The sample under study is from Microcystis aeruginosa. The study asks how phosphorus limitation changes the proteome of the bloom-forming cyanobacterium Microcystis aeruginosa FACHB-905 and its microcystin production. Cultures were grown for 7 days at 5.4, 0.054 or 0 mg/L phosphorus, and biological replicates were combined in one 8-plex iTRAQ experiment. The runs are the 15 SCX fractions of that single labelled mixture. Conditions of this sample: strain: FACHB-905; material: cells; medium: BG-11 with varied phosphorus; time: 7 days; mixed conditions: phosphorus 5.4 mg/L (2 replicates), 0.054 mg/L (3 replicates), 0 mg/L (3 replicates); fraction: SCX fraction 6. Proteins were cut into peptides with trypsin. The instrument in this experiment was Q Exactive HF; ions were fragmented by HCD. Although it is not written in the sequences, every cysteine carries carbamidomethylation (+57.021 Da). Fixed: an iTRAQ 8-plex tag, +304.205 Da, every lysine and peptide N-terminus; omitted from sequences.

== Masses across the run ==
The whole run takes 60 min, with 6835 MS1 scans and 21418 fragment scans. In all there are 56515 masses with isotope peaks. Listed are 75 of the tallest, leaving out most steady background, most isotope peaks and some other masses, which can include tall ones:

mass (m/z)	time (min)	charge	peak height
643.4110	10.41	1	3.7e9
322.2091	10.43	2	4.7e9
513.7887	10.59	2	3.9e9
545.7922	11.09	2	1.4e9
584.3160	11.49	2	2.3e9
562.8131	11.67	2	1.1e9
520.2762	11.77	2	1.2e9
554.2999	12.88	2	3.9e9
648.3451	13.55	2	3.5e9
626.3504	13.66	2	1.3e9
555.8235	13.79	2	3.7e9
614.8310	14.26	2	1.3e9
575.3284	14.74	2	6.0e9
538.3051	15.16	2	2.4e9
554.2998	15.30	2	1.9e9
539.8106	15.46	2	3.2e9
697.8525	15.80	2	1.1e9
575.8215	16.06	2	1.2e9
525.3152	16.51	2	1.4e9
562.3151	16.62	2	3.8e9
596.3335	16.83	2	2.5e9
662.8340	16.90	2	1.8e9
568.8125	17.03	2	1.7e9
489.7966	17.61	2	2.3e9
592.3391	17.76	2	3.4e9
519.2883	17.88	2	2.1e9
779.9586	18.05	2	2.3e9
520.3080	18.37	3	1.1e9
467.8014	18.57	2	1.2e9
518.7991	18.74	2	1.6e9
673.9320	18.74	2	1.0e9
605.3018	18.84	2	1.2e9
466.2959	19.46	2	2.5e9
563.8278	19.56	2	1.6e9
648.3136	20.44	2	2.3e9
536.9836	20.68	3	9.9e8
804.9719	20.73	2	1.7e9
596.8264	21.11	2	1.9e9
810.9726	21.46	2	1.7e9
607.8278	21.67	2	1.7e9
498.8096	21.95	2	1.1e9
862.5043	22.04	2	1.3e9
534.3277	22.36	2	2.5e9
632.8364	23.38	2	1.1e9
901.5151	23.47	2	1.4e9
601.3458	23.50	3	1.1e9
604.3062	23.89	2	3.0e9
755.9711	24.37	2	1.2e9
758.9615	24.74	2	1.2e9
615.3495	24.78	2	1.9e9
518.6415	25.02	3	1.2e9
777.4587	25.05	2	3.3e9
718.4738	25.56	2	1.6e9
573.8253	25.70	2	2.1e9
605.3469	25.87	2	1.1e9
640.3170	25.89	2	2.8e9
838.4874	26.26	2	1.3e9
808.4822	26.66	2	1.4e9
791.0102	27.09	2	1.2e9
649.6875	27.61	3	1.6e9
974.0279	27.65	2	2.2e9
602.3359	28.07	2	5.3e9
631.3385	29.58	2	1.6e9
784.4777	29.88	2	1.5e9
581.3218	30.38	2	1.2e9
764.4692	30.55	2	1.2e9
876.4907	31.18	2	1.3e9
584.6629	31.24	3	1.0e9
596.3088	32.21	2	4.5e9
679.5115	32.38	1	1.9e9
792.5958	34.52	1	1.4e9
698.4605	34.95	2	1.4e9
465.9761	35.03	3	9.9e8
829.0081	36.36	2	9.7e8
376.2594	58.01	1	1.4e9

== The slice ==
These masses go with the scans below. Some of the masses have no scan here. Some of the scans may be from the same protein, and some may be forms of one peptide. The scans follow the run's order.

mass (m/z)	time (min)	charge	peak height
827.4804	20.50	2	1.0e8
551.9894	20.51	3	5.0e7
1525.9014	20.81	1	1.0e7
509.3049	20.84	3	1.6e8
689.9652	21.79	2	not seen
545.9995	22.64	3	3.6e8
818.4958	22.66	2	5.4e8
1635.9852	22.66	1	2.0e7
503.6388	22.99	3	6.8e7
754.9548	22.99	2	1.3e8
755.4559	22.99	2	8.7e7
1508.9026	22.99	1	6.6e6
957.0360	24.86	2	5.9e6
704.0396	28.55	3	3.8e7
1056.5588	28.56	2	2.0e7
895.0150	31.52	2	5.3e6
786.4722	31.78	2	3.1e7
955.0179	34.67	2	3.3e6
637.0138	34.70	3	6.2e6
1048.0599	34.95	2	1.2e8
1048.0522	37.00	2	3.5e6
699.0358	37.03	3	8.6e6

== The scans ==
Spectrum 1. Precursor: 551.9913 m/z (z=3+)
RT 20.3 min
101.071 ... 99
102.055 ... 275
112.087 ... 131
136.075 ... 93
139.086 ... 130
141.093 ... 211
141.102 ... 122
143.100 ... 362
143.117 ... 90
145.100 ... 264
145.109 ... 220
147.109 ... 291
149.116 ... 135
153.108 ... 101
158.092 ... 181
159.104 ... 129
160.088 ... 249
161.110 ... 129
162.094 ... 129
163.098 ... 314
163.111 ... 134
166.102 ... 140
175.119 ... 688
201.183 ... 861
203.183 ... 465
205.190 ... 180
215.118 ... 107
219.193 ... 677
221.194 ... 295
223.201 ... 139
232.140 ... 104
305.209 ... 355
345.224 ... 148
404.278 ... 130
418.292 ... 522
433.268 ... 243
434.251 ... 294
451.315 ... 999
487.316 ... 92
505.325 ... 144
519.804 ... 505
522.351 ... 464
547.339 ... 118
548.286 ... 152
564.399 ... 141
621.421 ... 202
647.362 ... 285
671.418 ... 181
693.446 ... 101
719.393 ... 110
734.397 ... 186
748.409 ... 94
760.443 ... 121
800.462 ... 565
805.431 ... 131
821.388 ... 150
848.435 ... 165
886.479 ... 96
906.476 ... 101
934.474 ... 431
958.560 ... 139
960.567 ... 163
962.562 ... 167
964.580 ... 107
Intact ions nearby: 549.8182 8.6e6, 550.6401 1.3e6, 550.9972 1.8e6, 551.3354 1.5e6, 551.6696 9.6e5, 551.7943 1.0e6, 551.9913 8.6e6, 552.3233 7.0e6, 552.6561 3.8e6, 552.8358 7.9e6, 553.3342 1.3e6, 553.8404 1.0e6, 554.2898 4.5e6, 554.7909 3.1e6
Possible sequences:
* QTGQEIELK (probable)
Source protein: Single-stranded nucleic acid binding protein (MAE_04010, B0JN59)
Annotation:
- y1, 451.32
- y2, 564.40
- y3, 693.45
- b1, 433.27
- b4, 719.39
- b5, 848.44
- imm Q, 101.07
- imm E, 102.06
- cleaved tag, 305.21

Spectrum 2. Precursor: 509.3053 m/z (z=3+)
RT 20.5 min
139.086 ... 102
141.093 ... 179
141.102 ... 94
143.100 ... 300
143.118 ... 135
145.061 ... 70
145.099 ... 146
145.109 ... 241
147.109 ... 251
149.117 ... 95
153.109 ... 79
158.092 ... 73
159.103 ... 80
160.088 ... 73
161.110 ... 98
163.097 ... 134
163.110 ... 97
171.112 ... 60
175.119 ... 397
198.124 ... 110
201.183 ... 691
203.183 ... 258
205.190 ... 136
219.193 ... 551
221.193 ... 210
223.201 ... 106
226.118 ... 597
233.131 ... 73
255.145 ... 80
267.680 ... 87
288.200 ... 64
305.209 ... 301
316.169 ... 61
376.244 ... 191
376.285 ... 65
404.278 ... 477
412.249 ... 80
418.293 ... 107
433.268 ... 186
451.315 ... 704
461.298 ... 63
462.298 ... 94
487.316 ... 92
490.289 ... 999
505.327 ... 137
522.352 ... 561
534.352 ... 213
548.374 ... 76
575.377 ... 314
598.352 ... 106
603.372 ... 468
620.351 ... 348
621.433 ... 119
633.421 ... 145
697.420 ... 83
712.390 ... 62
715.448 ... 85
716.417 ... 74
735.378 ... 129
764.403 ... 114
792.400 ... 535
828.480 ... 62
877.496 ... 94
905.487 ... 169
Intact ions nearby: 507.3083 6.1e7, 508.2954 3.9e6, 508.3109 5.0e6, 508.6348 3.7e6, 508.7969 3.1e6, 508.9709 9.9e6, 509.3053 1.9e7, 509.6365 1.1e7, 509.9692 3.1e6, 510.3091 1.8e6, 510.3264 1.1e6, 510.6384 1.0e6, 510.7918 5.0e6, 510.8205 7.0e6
Possible sequences:
* AGGIPQVM[Oxidation]K with an M+1 precursor (secure)
Source protein: Dihydroxy-acid dehydratase (ilvD, B0JJP7)
Annotation:
- y1, 451.32
- y2, 598.35
- y3, 697.42
- b1, 376.24
- b2, 433.27
- b3, 490.29
- b4, 603.37
- b6, 828.48
- y2-CH4SO, 534.35
- y3-CH4SO, 633.42
- a3, 462.30
- a4, 575.38
- cleaved tag, 305.21

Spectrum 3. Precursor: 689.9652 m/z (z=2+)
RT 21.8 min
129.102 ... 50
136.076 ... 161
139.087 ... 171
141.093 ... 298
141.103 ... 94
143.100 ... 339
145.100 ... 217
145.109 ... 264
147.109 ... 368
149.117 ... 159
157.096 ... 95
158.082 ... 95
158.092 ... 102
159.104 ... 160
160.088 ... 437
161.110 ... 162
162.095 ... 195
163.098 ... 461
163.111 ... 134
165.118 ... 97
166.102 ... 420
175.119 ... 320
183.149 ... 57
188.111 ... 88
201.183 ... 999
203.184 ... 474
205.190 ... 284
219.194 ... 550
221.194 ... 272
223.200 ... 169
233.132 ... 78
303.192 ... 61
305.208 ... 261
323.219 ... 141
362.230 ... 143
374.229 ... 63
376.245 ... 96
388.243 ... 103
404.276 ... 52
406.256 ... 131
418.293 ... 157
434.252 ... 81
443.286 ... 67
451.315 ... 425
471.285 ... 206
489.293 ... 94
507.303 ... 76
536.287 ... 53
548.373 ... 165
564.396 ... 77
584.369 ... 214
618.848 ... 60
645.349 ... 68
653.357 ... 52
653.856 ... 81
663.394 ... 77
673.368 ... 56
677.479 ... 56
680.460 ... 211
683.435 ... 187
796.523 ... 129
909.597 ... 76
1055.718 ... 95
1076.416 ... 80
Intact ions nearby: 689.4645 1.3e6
Possible sequences:
* VLPSLIK with an M+1 precursor (outside chance)
* SPIVLLK with an M+1 precursor (outside chance)
Annotation (top candidate):
- y1, 451.32
- y2, 564.40
- y3, 677.48
- b1, 404.28
- b4-H2O, 683.44
- b5-H2O, 796.52
- b6-H2O, 909.60
- parent-H2O(2+), 680.46

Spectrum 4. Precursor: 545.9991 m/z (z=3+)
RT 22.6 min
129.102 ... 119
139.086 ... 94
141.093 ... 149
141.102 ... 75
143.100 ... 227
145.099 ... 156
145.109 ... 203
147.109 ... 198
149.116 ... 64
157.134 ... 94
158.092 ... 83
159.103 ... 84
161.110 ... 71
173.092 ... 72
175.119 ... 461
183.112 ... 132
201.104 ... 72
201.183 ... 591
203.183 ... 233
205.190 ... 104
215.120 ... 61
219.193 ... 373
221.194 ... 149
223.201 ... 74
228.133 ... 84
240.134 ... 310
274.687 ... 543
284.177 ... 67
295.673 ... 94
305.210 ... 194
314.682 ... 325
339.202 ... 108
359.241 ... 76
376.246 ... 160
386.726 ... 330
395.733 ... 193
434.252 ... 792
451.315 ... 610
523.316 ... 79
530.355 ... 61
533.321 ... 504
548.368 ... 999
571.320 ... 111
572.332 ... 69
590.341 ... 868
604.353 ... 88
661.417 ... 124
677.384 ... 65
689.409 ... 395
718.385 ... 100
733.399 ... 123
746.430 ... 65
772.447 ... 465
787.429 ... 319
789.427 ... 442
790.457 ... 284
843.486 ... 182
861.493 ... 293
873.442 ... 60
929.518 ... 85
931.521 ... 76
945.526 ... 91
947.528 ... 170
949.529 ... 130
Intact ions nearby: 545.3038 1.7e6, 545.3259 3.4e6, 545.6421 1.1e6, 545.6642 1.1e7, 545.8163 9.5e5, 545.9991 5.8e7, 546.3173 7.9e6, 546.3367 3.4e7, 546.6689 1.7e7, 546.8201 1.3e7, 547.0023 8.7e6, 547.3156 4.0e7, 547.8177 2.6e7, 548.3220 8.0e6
Possible sequences:
* EVGVTALNPK (secure)
Source protein: phosphoribulokinase (prk, B0JPU3)
Annotation:
- y1, 451.32
- y2, 548.37
- y2(2+), 274.69
- b1, 434.25
- b2, 533.32
- b3, 590.34
- b4, 689.41
- b5, 790.46
- b6, 861.49
- y2-H2O, 530.36
- b3-H2O, 572.33
- b5-H2O, 772.45
- b6-H2O, 843.49
- a4, 661.42
- TA internal, 173.09
- LN internal, 228.13
- cleaved tag, 305.21

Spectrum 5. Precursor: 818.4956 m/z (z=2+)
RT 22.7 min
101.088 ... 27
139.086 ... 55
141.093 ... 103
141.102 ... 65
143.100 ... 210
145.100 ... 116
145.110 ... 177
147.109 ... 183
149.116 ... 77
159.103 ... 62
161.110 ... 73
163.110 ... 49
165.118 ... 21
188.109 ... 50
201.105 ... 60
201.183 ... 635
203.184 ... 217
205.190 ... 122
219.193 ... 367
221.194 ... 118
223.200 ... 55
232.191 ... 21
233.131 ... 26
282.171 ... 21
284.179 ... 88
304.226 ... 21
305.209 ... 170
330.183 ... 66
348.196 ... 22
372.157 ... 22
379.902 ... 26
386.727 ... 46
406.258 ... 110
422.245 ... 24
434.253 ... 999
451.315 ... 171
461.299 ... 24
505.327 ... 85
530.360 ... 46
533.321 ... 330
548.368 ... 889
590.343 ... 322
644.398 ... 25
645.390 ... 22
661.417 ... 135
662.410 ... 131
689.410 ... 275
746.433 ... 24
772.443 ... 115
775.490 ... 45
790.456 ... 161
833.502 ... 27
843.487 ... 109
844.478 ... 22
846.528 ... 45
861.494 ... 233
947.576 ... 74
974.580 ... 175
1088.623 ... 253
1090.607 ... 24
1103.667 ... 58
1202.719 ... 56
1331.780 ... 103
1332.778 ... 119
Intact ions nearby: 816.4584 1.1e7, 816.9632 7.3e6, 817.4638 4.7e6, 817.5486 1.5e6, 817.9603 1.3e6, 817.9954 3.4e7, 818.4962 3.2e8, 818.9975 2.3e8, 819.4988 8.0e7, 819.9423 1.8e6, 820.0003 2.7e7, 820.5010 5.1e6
The same neutral mass as scan 4, at another charge and at about the same time. The peaks in common include scan 4's b1, b2, b3, b4, b5, b6, y1 and y2.
Possible sequences:
* EVGVTALNPK (secure)
Source protein: phosphoribulokinase (prk, B0JPU3)
Annotation:
- y1, 451.32
- y2, 548.37
- y3, 662.41
- y4, 775.49
- y5, 846.53
- y6, 947.58
- y8, 1103.67
- b1, 434.25
- b2, 533.32
- b3, 590.34
- b4, 689.41
- b5, 790.46
- b6, 861.49
- b7, 974.58
- b8, 1088.62
- y2-H2O, 530.36
- y3-H2O, 644.40
- y3-NH3, 645.39
- b5-H2O, 772.44
- b6-H2O, 843.49
- a1, 406.26
- a2, 505.33
- a4, 661.42
- a6, 833.50
- cleaved tag, 305.21

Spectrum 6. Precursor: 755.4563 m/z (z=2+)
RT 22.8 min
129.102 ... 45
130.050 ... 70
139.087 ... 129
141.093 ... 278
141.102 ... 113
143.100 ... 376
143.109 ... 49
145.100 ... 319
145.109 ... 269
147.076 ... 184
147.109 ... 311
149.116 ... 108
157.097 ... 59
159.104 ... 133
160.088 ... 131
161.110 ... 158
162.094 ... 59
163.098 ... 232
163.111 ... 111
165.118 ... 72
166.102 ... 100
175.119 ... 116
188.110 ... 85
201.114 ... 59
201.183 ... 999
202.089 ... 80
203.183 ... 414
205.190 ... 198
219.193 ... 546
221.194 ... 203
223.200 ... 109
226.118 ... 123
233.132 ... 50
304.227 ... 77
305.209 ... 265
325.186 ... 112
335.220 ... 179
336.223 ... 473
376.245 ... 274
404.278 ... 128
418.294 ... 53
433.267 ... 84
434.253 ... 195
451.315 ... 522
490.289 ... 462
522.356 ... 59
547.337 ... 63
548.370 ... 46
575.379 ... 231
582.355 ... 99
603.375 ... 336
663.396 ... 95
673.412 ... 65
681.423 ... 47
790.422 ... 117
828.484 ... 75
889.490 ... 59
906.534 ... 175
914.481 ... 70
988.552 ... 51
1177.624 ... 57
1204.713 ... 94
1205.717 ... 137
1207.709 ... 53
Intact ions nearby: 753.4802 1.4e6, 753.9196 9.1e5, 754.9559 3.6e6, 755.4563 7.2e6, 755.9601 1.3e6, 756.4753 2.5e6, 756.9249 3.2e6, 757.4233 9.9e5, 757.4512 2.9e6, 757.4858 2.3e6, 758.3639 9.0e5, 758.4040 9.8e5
Possible sequences:
* AGGIPQVMK with an M+1 precursor (secure)
Source protein: Dihydroxy-acid dehydratase (ilvD, B0JJP7)
Annotation:
- y1, 451.32
- y2, 582.36
- y3, 681.42
- y5, 906.53
- b1, 376.25
- b2, 433.27
- b3, 490.29
- b4, 603.38
- b6, 828.48
- a4, 575.38
- cleaved tag, 305.21

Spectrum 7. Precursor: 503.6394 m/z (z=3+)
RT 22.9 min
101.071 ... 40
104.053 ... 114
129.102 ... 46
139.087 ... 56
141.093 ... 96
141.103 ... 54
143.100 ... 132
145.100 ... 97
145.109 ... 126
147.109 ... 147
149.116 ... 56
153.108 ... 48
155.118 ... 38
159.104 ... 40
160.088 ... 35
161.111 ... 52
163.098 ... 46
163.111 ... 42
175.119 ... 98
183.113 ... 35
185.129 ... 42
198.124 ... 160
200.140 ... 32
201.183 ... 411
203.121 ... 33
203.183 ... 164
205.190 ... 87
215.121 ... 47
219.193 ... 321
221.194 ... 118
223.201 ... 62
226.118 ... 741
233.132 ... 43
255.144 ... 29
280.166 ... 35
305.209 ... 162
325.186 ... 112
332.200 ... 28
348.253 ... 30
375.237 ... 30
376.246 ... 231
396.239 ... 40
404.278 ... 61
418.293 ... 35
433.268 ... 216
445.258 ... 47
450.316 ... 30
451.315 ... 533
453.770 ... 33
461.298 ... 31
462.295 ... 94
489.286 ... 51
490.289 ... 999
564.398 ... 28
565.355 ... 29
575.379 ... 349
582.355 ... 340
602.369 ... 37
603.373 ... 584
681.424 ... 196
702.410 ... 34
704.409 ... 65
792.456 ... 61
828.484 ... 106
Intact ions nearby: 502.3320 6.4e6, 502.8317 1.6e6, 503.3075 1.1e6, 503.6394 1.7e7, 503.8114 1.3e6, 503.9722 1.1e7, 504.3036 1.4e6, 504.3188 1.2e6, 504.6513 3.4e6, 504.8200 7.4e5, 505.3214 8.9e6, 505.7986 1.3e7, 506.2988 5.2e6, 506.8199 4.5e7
Possible sequences:
* AGGIPQVMK (secure)
Source protein: Dihydroxy-acid dehydratase (ilvD, B0JJP7)
Annotation:
- y1, 451.32
- y2, 582.36
- y3, 681.42
- y5(2+), 453.77
- b1, 376.25
- b2, 433.27
- b3, 490.29
- b4, 603.37
- b6, 828.48
- y4-NH3, 792.46
- y5-NH3(2+), 445.26
- a1, 348.25
- a3, 462.30
- a4, 575.38
- PQ-CO internal, 198.12
- PQ internal, 226.12
- PQV internal, 325.19
- imm Q, 101.07
- imm M, 104.05
- cleaved tag, 305.21

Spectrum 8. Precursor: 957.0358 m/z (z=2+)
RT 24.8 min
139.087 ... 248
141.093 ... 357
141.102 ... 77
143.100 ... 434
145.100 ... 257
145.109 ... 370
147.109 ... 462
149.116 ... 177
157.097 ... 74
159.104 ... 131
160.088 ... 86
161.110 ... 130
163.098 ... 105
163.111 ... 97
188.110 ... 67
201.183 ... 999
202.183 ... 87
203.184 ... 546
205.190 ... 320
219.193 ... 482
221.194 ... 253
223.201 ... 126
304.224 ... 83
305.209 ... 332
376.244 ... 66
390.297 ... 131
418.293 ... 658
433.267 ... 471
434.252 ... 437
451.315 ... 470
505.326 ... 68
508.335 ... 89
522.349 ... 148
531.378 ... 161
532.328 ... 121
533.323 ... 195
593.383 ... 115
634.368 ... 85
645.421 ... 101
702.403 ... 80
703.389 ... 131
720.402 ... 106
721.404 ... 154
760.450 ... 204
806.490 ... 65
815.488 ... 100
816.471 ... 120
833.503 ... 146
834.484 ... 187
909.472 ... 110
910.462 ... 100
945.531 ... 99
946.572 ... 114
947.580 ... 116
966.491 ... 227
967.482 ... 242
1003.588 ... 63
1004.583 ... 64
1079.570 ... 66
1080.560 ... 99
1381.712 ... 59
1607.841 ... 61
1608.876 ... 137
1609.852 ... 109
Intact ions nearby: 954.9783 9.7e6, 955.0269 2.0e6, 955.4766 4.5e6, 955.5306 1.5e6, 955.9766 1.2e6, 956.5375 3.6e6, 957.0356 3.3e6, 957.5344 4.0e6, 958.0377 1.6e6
Possible sequences:
* LLNN[Deamidated]GQTCIAAK with an M+1 precursor (probable)
Source protein: Succinate-semialdehyde dehydrogenase [NAD(P)+] (MAE_25340, B0JI58)
Annotation:
- y1, 451.32
- y2, 522.35
- y3, 593.38
- y10, 1381.71
- b1, 418.29
- b2, 531.38
- b3, 645.42
- b4, 760.45
- b6, 945.53
- y2-NH3, 505.33
- a1, 390.30
- cleaved tag, 305.21

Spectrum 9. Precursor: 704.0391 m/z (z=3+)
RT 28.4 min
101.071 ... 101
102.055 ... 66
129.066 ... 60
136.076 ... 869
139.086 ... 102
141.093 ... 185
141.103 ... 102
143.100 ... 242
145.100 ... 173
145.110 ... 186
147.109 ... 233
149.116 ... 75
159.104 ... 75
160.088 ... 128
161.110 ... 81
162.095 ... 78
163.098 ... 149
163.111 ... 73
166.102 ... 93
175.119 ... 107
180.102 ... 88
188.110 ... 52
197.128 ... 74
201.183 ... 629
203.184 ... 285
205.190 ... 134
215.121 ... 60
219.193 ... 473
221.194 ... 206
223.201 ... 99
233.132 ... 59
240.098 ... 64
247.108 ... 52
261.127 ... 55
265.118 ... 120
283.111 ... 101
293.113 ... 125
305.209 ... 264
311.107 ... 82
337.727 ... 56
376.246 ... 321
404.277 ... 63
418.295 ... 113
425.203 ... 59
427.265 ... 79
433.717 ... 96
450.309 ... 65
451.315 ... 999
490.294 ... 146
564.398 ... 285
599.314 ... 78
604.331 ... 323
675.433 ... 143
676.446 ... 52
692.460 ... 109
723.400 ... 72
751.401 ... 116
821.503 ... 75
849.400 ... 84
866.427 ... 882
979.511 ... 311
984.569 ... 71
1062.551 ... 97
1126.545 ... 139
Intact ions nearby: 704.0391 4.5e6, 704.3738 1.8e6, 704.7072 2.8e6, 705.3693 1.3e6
Possible sequences:
* ANNFDLM[Oxidation]YEQIK (secure)
Source protein: phosphoribulokinase (prk, B0JPU3)
Annotation:
- y1, 451.32
- y2, 564.40
- y3, 692.46
- y4, 821.50
- y5, 984.57
- b1, 376.25
- b2, 490.29
- b3, 604.33
- b4, 751.40
- b5, 866.43
- b6, 979.51
- b7, 1126.55
- y3-NH3, 675.43
- b5-NH3, 849.40
- b7-CH4SO, 1062.55
- LM[Oxidation]-CO internal, 233.13
- LM[Oxidation] internal, 261.13
- YE-CO internal, 265.12
- M[Oxidation]Y-CO internal, 283.11
- YE internal, 293.11
- M[Oxidation]Y internal, 311.11
- imm Q, 101.07
- imm E, 102.06
- imm Y, 136.08
- cleaved tag, 305.21

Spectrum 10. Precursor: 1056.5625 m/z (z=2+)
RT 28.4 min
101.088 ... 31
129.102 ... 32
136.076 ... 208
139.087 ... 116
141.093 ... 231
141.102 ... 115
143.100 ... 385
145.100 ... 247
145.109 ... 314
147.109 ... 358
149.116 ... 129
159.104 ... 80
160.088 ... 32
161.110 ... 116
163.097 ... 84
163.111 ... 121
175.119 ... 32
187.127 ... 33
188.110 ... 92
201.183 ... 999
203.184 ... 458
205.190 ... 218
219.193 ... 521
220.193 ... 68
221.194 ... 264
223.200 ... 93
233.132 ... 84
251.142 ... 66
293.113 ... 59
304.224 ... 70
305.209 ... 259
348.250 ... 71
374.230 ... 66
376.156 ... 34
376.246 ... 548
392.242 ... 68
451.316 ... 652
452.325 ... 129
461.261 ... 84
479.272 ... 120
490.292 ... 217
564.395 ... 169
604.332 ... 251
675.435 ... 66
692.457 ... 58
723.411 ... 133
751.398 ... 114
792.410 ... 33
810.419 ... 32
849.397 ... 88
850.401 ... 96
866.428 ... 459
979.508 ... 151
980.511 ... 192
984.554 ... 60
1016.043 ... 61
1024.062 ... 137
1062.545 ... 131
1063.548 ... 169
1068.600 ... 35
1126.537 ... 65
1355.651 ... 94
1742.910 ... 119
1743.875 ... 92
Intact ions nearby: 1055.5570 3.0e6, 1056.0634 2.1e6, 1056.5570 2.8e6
Possible sequences:
* ANNFDLM[Oxidation]YEQIK with an M+2 precursor (secure)
Source protein: phosphoribulokinase (prk, B0JPU3)
Annotation:
- y1, 451.32
- y2, 564.40
- y3, 692.46
- y5, 984.55
- b1, 376.25
- b2, 490.29
- b3, 604.33
- b4, 751.40
- b5, 866.43
- b6, 979.51
- b7, 1126.54
- y3-NH3, 675.44
- b5-NH3, 849.40
- b7-CH4SO, 1062.55
- a1, 348.25
- imm Y, 136.08
- cleaved tag, 305.21
- b5-NH3 13C, 850.40
- b6 13C, 980.51
- b7-CH4SO 13C, 1063.55

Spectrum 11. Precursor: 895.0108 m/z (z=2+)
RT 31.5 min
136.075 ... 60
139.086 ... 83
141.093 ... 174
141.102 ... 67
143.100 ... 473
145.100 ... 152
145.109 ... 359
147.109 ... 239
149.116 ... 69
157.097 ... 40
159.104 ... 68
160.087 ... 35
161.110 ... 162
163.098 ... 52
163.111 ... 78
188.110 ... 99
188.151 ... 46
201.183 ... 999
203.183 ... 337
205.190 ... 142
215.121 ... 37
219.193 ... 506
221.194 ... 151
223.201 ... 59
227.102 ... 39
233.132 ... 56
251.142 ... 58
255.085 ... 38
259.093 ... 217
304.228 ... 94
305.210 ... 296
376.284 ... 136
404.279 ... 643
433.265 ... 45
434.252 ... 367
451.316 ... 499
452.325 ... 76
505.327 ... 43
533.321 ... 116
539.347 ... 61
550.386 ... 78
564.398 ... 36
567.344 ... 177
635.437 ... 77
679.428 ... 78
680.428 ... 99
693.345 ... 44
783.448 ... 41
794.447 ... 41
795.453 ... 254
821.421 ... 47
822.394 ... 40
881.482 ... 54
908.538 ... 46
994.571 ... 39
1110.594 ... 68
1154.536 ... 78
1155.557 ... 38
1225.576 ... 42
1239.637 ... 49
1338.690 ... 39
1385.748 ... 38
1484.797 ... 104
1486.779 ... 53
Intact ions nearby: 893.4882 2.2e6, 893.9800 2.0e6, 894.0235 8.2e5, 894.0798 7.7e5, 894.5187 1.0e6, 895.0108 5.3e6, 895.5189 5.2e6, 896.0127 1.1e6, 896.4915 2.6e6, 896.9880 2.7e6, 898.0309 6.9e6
Possible sequences:
* VYLDISDEVK (secure)
Source protein: phosphoribulokinase (prk, B0JPU3)
Annotation:
- y1, 451.32
- y2, 550.39
- y3, 679.43
- y4, 794.45
- y5, 881.48
- y6, 994.57
- y9, 1385.75
- b1, 404.28
- b2, 567.34
- b3, 680.43
- b4, 795.45
- b5, 908.54
- b7, 1110.59
- b8, 1239.64
- b9, 1338.69
- a1, 376.28
- a2, 539.35
- imm Y, 136.08
- cleaved tag, 305.21

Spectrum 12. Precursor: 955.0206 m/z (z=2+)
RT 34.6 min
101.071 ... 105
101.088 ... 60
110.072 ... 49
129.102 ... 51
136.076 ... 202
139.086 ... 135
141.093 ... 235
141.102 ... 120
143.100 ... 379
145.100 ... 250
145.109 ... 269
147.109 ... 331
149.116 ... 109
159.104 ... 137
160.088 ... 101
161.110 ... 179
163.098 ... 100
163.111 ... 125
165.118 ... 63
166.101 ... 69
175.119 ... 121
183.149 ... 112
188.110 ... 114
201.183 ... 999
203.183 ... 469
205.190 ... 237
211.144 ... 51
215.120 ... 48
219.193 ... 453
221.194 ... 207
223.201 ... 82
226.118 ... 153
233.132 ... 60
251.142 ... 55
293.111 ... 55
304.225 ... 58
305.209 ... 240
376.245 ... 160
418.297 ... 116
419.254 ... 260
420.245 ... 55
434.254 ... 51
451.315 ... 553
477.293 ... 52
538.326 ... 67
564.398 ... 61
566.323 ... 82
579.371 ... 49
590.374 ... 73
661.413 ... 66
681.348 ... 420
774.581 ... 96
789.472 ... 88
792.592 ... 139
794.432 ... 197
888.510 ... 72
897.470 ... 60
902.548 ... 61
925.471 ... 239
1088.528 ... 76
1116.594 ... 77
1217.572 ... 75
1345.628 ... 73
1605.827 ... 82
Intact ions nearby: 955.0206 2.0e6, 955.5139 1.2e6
Relative to scan 9, this peptide measures about 201.07 Da lighter. Recurring here: that scan's y1 and y2. Moved by the same mass: scan 9's b7 to 925.47 (b5 here).
Possible sequences:
* NFDLMYEQIK (secure)
Source protein: phosphoribulokinase (prk, B0JPU3)
Annotation:
- y1, 451.32
- y2, 564.40
- b1, 419.25
- b2, 566.32
- b3, 681.35
- b4, 794.43
- b5, 925.47
- b6, 1088.53
- b7, 1217.57
- b8, 1345.63
- a2, 538.33
- a5, 897.47
- imm Q, 101.07
- imm Y, 136.08
- cleaved tag, 305.21

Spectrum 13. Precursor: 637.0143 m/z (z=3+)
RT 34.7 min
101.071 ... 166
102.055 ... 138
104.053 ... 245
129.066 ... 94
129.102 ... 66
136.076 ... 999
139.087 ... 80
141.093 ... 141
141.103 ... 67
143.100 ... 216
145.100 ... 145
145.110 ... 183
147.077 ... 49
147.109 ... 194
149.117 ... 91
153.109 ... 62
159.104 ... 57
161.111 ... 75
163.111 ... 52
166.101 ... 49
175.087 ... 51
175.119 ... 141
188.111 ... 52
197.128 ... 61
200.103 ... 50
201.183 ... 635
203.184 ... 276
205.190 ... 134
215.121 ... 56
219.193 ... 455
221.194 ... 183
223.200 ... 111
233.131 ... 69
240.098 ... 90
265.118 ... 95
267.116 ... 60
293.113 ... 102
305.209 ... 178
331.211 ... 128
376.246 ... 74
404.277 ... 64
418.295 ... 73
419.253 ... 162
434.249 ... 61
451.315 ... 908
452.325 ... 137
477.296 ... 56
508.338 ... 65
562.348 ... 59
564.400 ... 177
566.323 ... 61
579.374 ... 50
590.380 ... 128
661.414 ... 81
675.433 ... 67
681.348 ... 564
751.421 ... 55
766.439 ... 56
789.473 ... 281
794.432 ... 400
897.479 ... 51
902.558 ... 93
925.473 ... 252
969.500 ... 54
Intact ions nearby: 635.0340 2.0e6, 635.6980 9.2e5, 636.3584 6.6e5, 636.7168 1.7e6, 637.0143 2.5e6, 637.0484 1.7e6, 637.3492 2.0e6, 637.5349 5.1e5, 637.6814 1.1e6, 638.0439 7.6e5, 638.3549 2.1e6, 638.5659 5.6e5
Same neutral mass as scan 12, at another charge and at about the same time. Shared peaks include scan 12's b1, b2, b3, b4, b5, y1 and y2.
Possible sequences:
* NFDLMYEQIK (secure)
Source protein: phosphoribulokinase (prk, B0JPU3)
Annotation:
- y1, 451.32
- y2, 564.40
- b1, 419.25
- b2, 566.32
- b3, 681.35
- b4, 794.43
- b5, 925.47
- y3-NH3, 675.43
- a4, 766.44
- a5, 897.48
- imm Q, 101.07
- imm E, 102.06
- imm M, 104.05
- imm Y, 136.08
- cleaved tag, 305.21

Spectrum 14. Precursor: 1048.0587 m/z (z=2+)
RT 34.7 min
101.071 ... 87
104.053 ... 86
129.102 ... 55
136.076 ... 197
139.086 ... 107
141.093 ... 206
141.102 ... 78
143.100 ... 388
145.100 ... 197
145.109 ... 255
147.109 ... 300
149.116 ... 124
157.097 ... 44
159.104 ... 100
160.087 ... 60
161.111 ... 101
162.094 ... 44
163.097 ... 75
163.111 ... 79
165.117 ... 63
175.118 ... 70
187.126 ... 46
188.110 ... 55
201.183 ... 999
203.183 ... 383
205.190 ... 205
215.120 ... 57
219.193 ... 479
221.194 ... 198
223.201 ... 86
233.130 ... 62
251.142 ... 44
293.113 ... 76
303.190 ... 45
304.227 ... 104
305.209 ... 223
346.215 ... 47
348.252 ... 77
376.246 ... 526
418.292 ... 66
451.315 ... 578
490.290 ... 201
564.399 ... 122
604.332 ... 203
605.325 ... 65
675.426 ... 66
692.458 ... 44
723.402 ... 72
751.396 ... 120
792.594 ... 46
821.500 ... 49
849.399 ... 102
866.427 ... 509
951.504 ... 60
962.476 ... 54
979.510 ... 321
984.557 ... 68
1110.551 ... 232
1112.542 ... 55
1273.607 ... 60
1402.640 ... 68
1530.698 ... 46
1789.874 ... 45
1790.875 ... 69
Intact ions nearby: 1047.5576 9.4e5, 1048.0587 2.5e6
Possible sequences:
* ANNFDLMYEQIK with an M+1 precursor (secure)
Source protein: phosphoribulokinase (prk, B0JPU3)
Annotation:
- y1, 451.32
- y2, 564.40
- y3, 692.46
- y4, 821.50
- y5, 984.56
- b1, 376.25
- b2, 490.29
- b3, 604.33
- b4, 751.40
- b5, 866.43
- b6, 979.51
- b7, 1110.55
- b8, 1273.61
- b9, 1402.64
- b10, 1530.70
- y3-NH3, 675.43
- b5-NH3, 849.40
- b6-NH3, 962.48
- a1, 348.25
- a4, 723.40
- imm Q, 101.07
- imm M, 104.05
- imm Y, 136.08
- cleaved tag, 305.21

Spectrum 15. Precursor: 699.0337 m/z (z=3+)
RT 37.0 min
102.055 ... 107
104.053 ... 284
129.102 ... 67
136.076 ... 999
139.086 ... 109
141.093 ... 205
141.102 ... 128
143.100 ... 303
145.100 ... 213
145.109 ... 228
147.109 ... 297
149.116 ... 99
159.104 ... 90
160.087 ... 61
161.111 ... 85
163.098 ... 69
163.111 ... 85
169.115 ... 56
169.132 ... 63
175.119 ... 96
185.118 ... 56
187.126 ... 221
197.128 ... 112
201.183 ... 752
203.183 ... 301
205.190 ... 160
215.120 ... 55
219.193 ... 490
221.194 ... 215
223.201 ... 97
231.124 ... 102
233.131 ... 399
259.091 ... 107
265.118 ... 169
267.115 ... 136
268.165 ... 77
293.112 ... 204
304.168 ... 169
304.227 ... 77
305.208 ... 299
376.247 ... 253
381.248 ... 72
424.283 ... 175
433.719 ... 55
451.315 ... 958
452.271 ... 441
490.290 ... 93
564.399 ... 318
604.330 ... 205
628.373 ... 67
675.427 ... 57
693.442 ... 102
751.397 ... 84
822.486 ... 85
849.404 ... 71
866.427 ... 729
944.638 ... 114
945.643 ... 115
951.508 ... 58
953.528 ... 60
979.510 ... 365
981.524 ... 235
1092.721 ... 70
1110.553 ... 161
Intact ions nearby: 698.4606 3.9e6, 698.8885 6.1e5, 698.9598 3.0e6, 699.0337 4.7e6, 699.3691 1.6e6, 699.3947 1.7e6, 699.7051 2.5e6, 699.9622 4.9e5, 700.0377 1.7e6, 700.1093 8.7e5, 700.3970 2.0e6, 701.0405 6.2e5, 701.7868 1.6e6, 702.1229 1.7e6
Against scan 9, this peptide measures about 15.02 Da lighter. Recurring here: scan 9's b1, b2, b3, b4, b5, b6, y1 and y2.
Possible sequences:
* ANNFDLMYEQ[Deamidated]IK (secure)
Source protein: phosphoribulokinase (prk, B0JPU3)
Annotation:
- y1, 451.32
- y2, 564.40
- y3, 693.44
- y4, 822.49
- b1, 376.25
- b2, 490.29
- b3, 604.33
- b4, 751.40
- b5, 866.43
- b6, 979.51
- b7, 1110.55
- y3-H2O, 675.43
- b5-NH3, 849.40
- imm E, 102.06
- imm M, 104.05
- imm Y, 136.08

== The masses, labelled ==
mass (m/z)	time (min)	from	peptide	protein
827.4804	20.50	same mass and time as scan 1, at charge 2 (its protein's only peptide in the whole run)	QTGQEIELK	Single-stranded nucleic acid binding protein (B0JN59) (rests on one peptide)
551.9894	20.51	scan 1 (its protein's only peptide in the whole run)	QTGQEIELK	Single-stranded nucleic acid binding protein (B0JN59) (rests on one peptide)
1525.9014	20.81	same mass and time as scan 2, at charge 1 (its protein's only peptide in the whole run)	AGGIPQVM[Oxidation]K with an M+1 precursor	ilvD (rests on one peptide)
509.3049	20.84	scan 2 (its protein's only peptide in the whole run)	AGGIPQVM[Oxidation]K with an M+1 precursor	ilvD (rests on one peptide)
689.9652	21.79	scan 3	VLPSLIK with an M+1 precursor (only a guess)	-
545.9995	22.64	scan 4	EVGVTALNPK	prk
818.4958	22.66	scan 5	EVGVTALNPK	prk
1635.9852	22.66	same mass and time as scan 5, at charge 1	EVGVTALNPK	prk
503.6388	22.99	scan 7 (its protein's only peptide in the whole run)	AGGIPQVMK	ilvD (rests on one peptide)
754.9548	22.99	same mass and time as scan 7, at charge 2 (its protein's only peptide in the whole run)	AGGIPQVMK	ilvD (rests on one peptide)
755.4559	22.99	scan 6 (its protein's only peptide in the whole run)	AGGIPQVMK with an M+1 precursor	ilvD (rests on one peptide)
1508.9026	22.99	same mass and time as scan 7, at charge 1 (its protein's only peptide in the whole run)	AGGIPQVMK	ilvD (rests on one peptide)
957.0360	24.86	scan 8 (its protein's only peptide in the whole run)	LLNN[Deamidated]GQTCIAAK with an M+1 precursor	Succinate-semialdehyde dehydrogenase [NAD(P)+] (B0JI58) (rests on one peptide)
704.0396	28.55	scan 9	ANNFDLM[Oxidation]YEQIK	prk
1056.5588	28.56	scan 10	ANNFDLM[Oxidation]YEQIK with an M+2 precursor	prk
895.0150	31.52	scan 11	VYLDISDEVK	prk
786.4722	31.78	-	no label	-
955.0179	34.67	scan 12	NFDLMYEQIK	prk
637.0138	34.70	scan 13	NFDLMYEQIK	prk
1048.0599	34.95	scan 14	ANNFDLMYEQIK with an M+1 precursor	prk
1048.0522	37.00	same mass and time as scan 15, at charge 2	ANNFDLMYEQ[Deamidated]IK	prk
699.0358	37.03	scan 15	ANNFDLMYEQ[Deamidated]IK	prk

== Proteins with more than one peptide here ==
- Scans 4, 5, 9, 10, 11, 12, 13, 14 and 15: 4 peptides of phosphoribulokinase (prk, B0JPU3). These scans cover residues 55-76 and 129-138 of its 333 residues.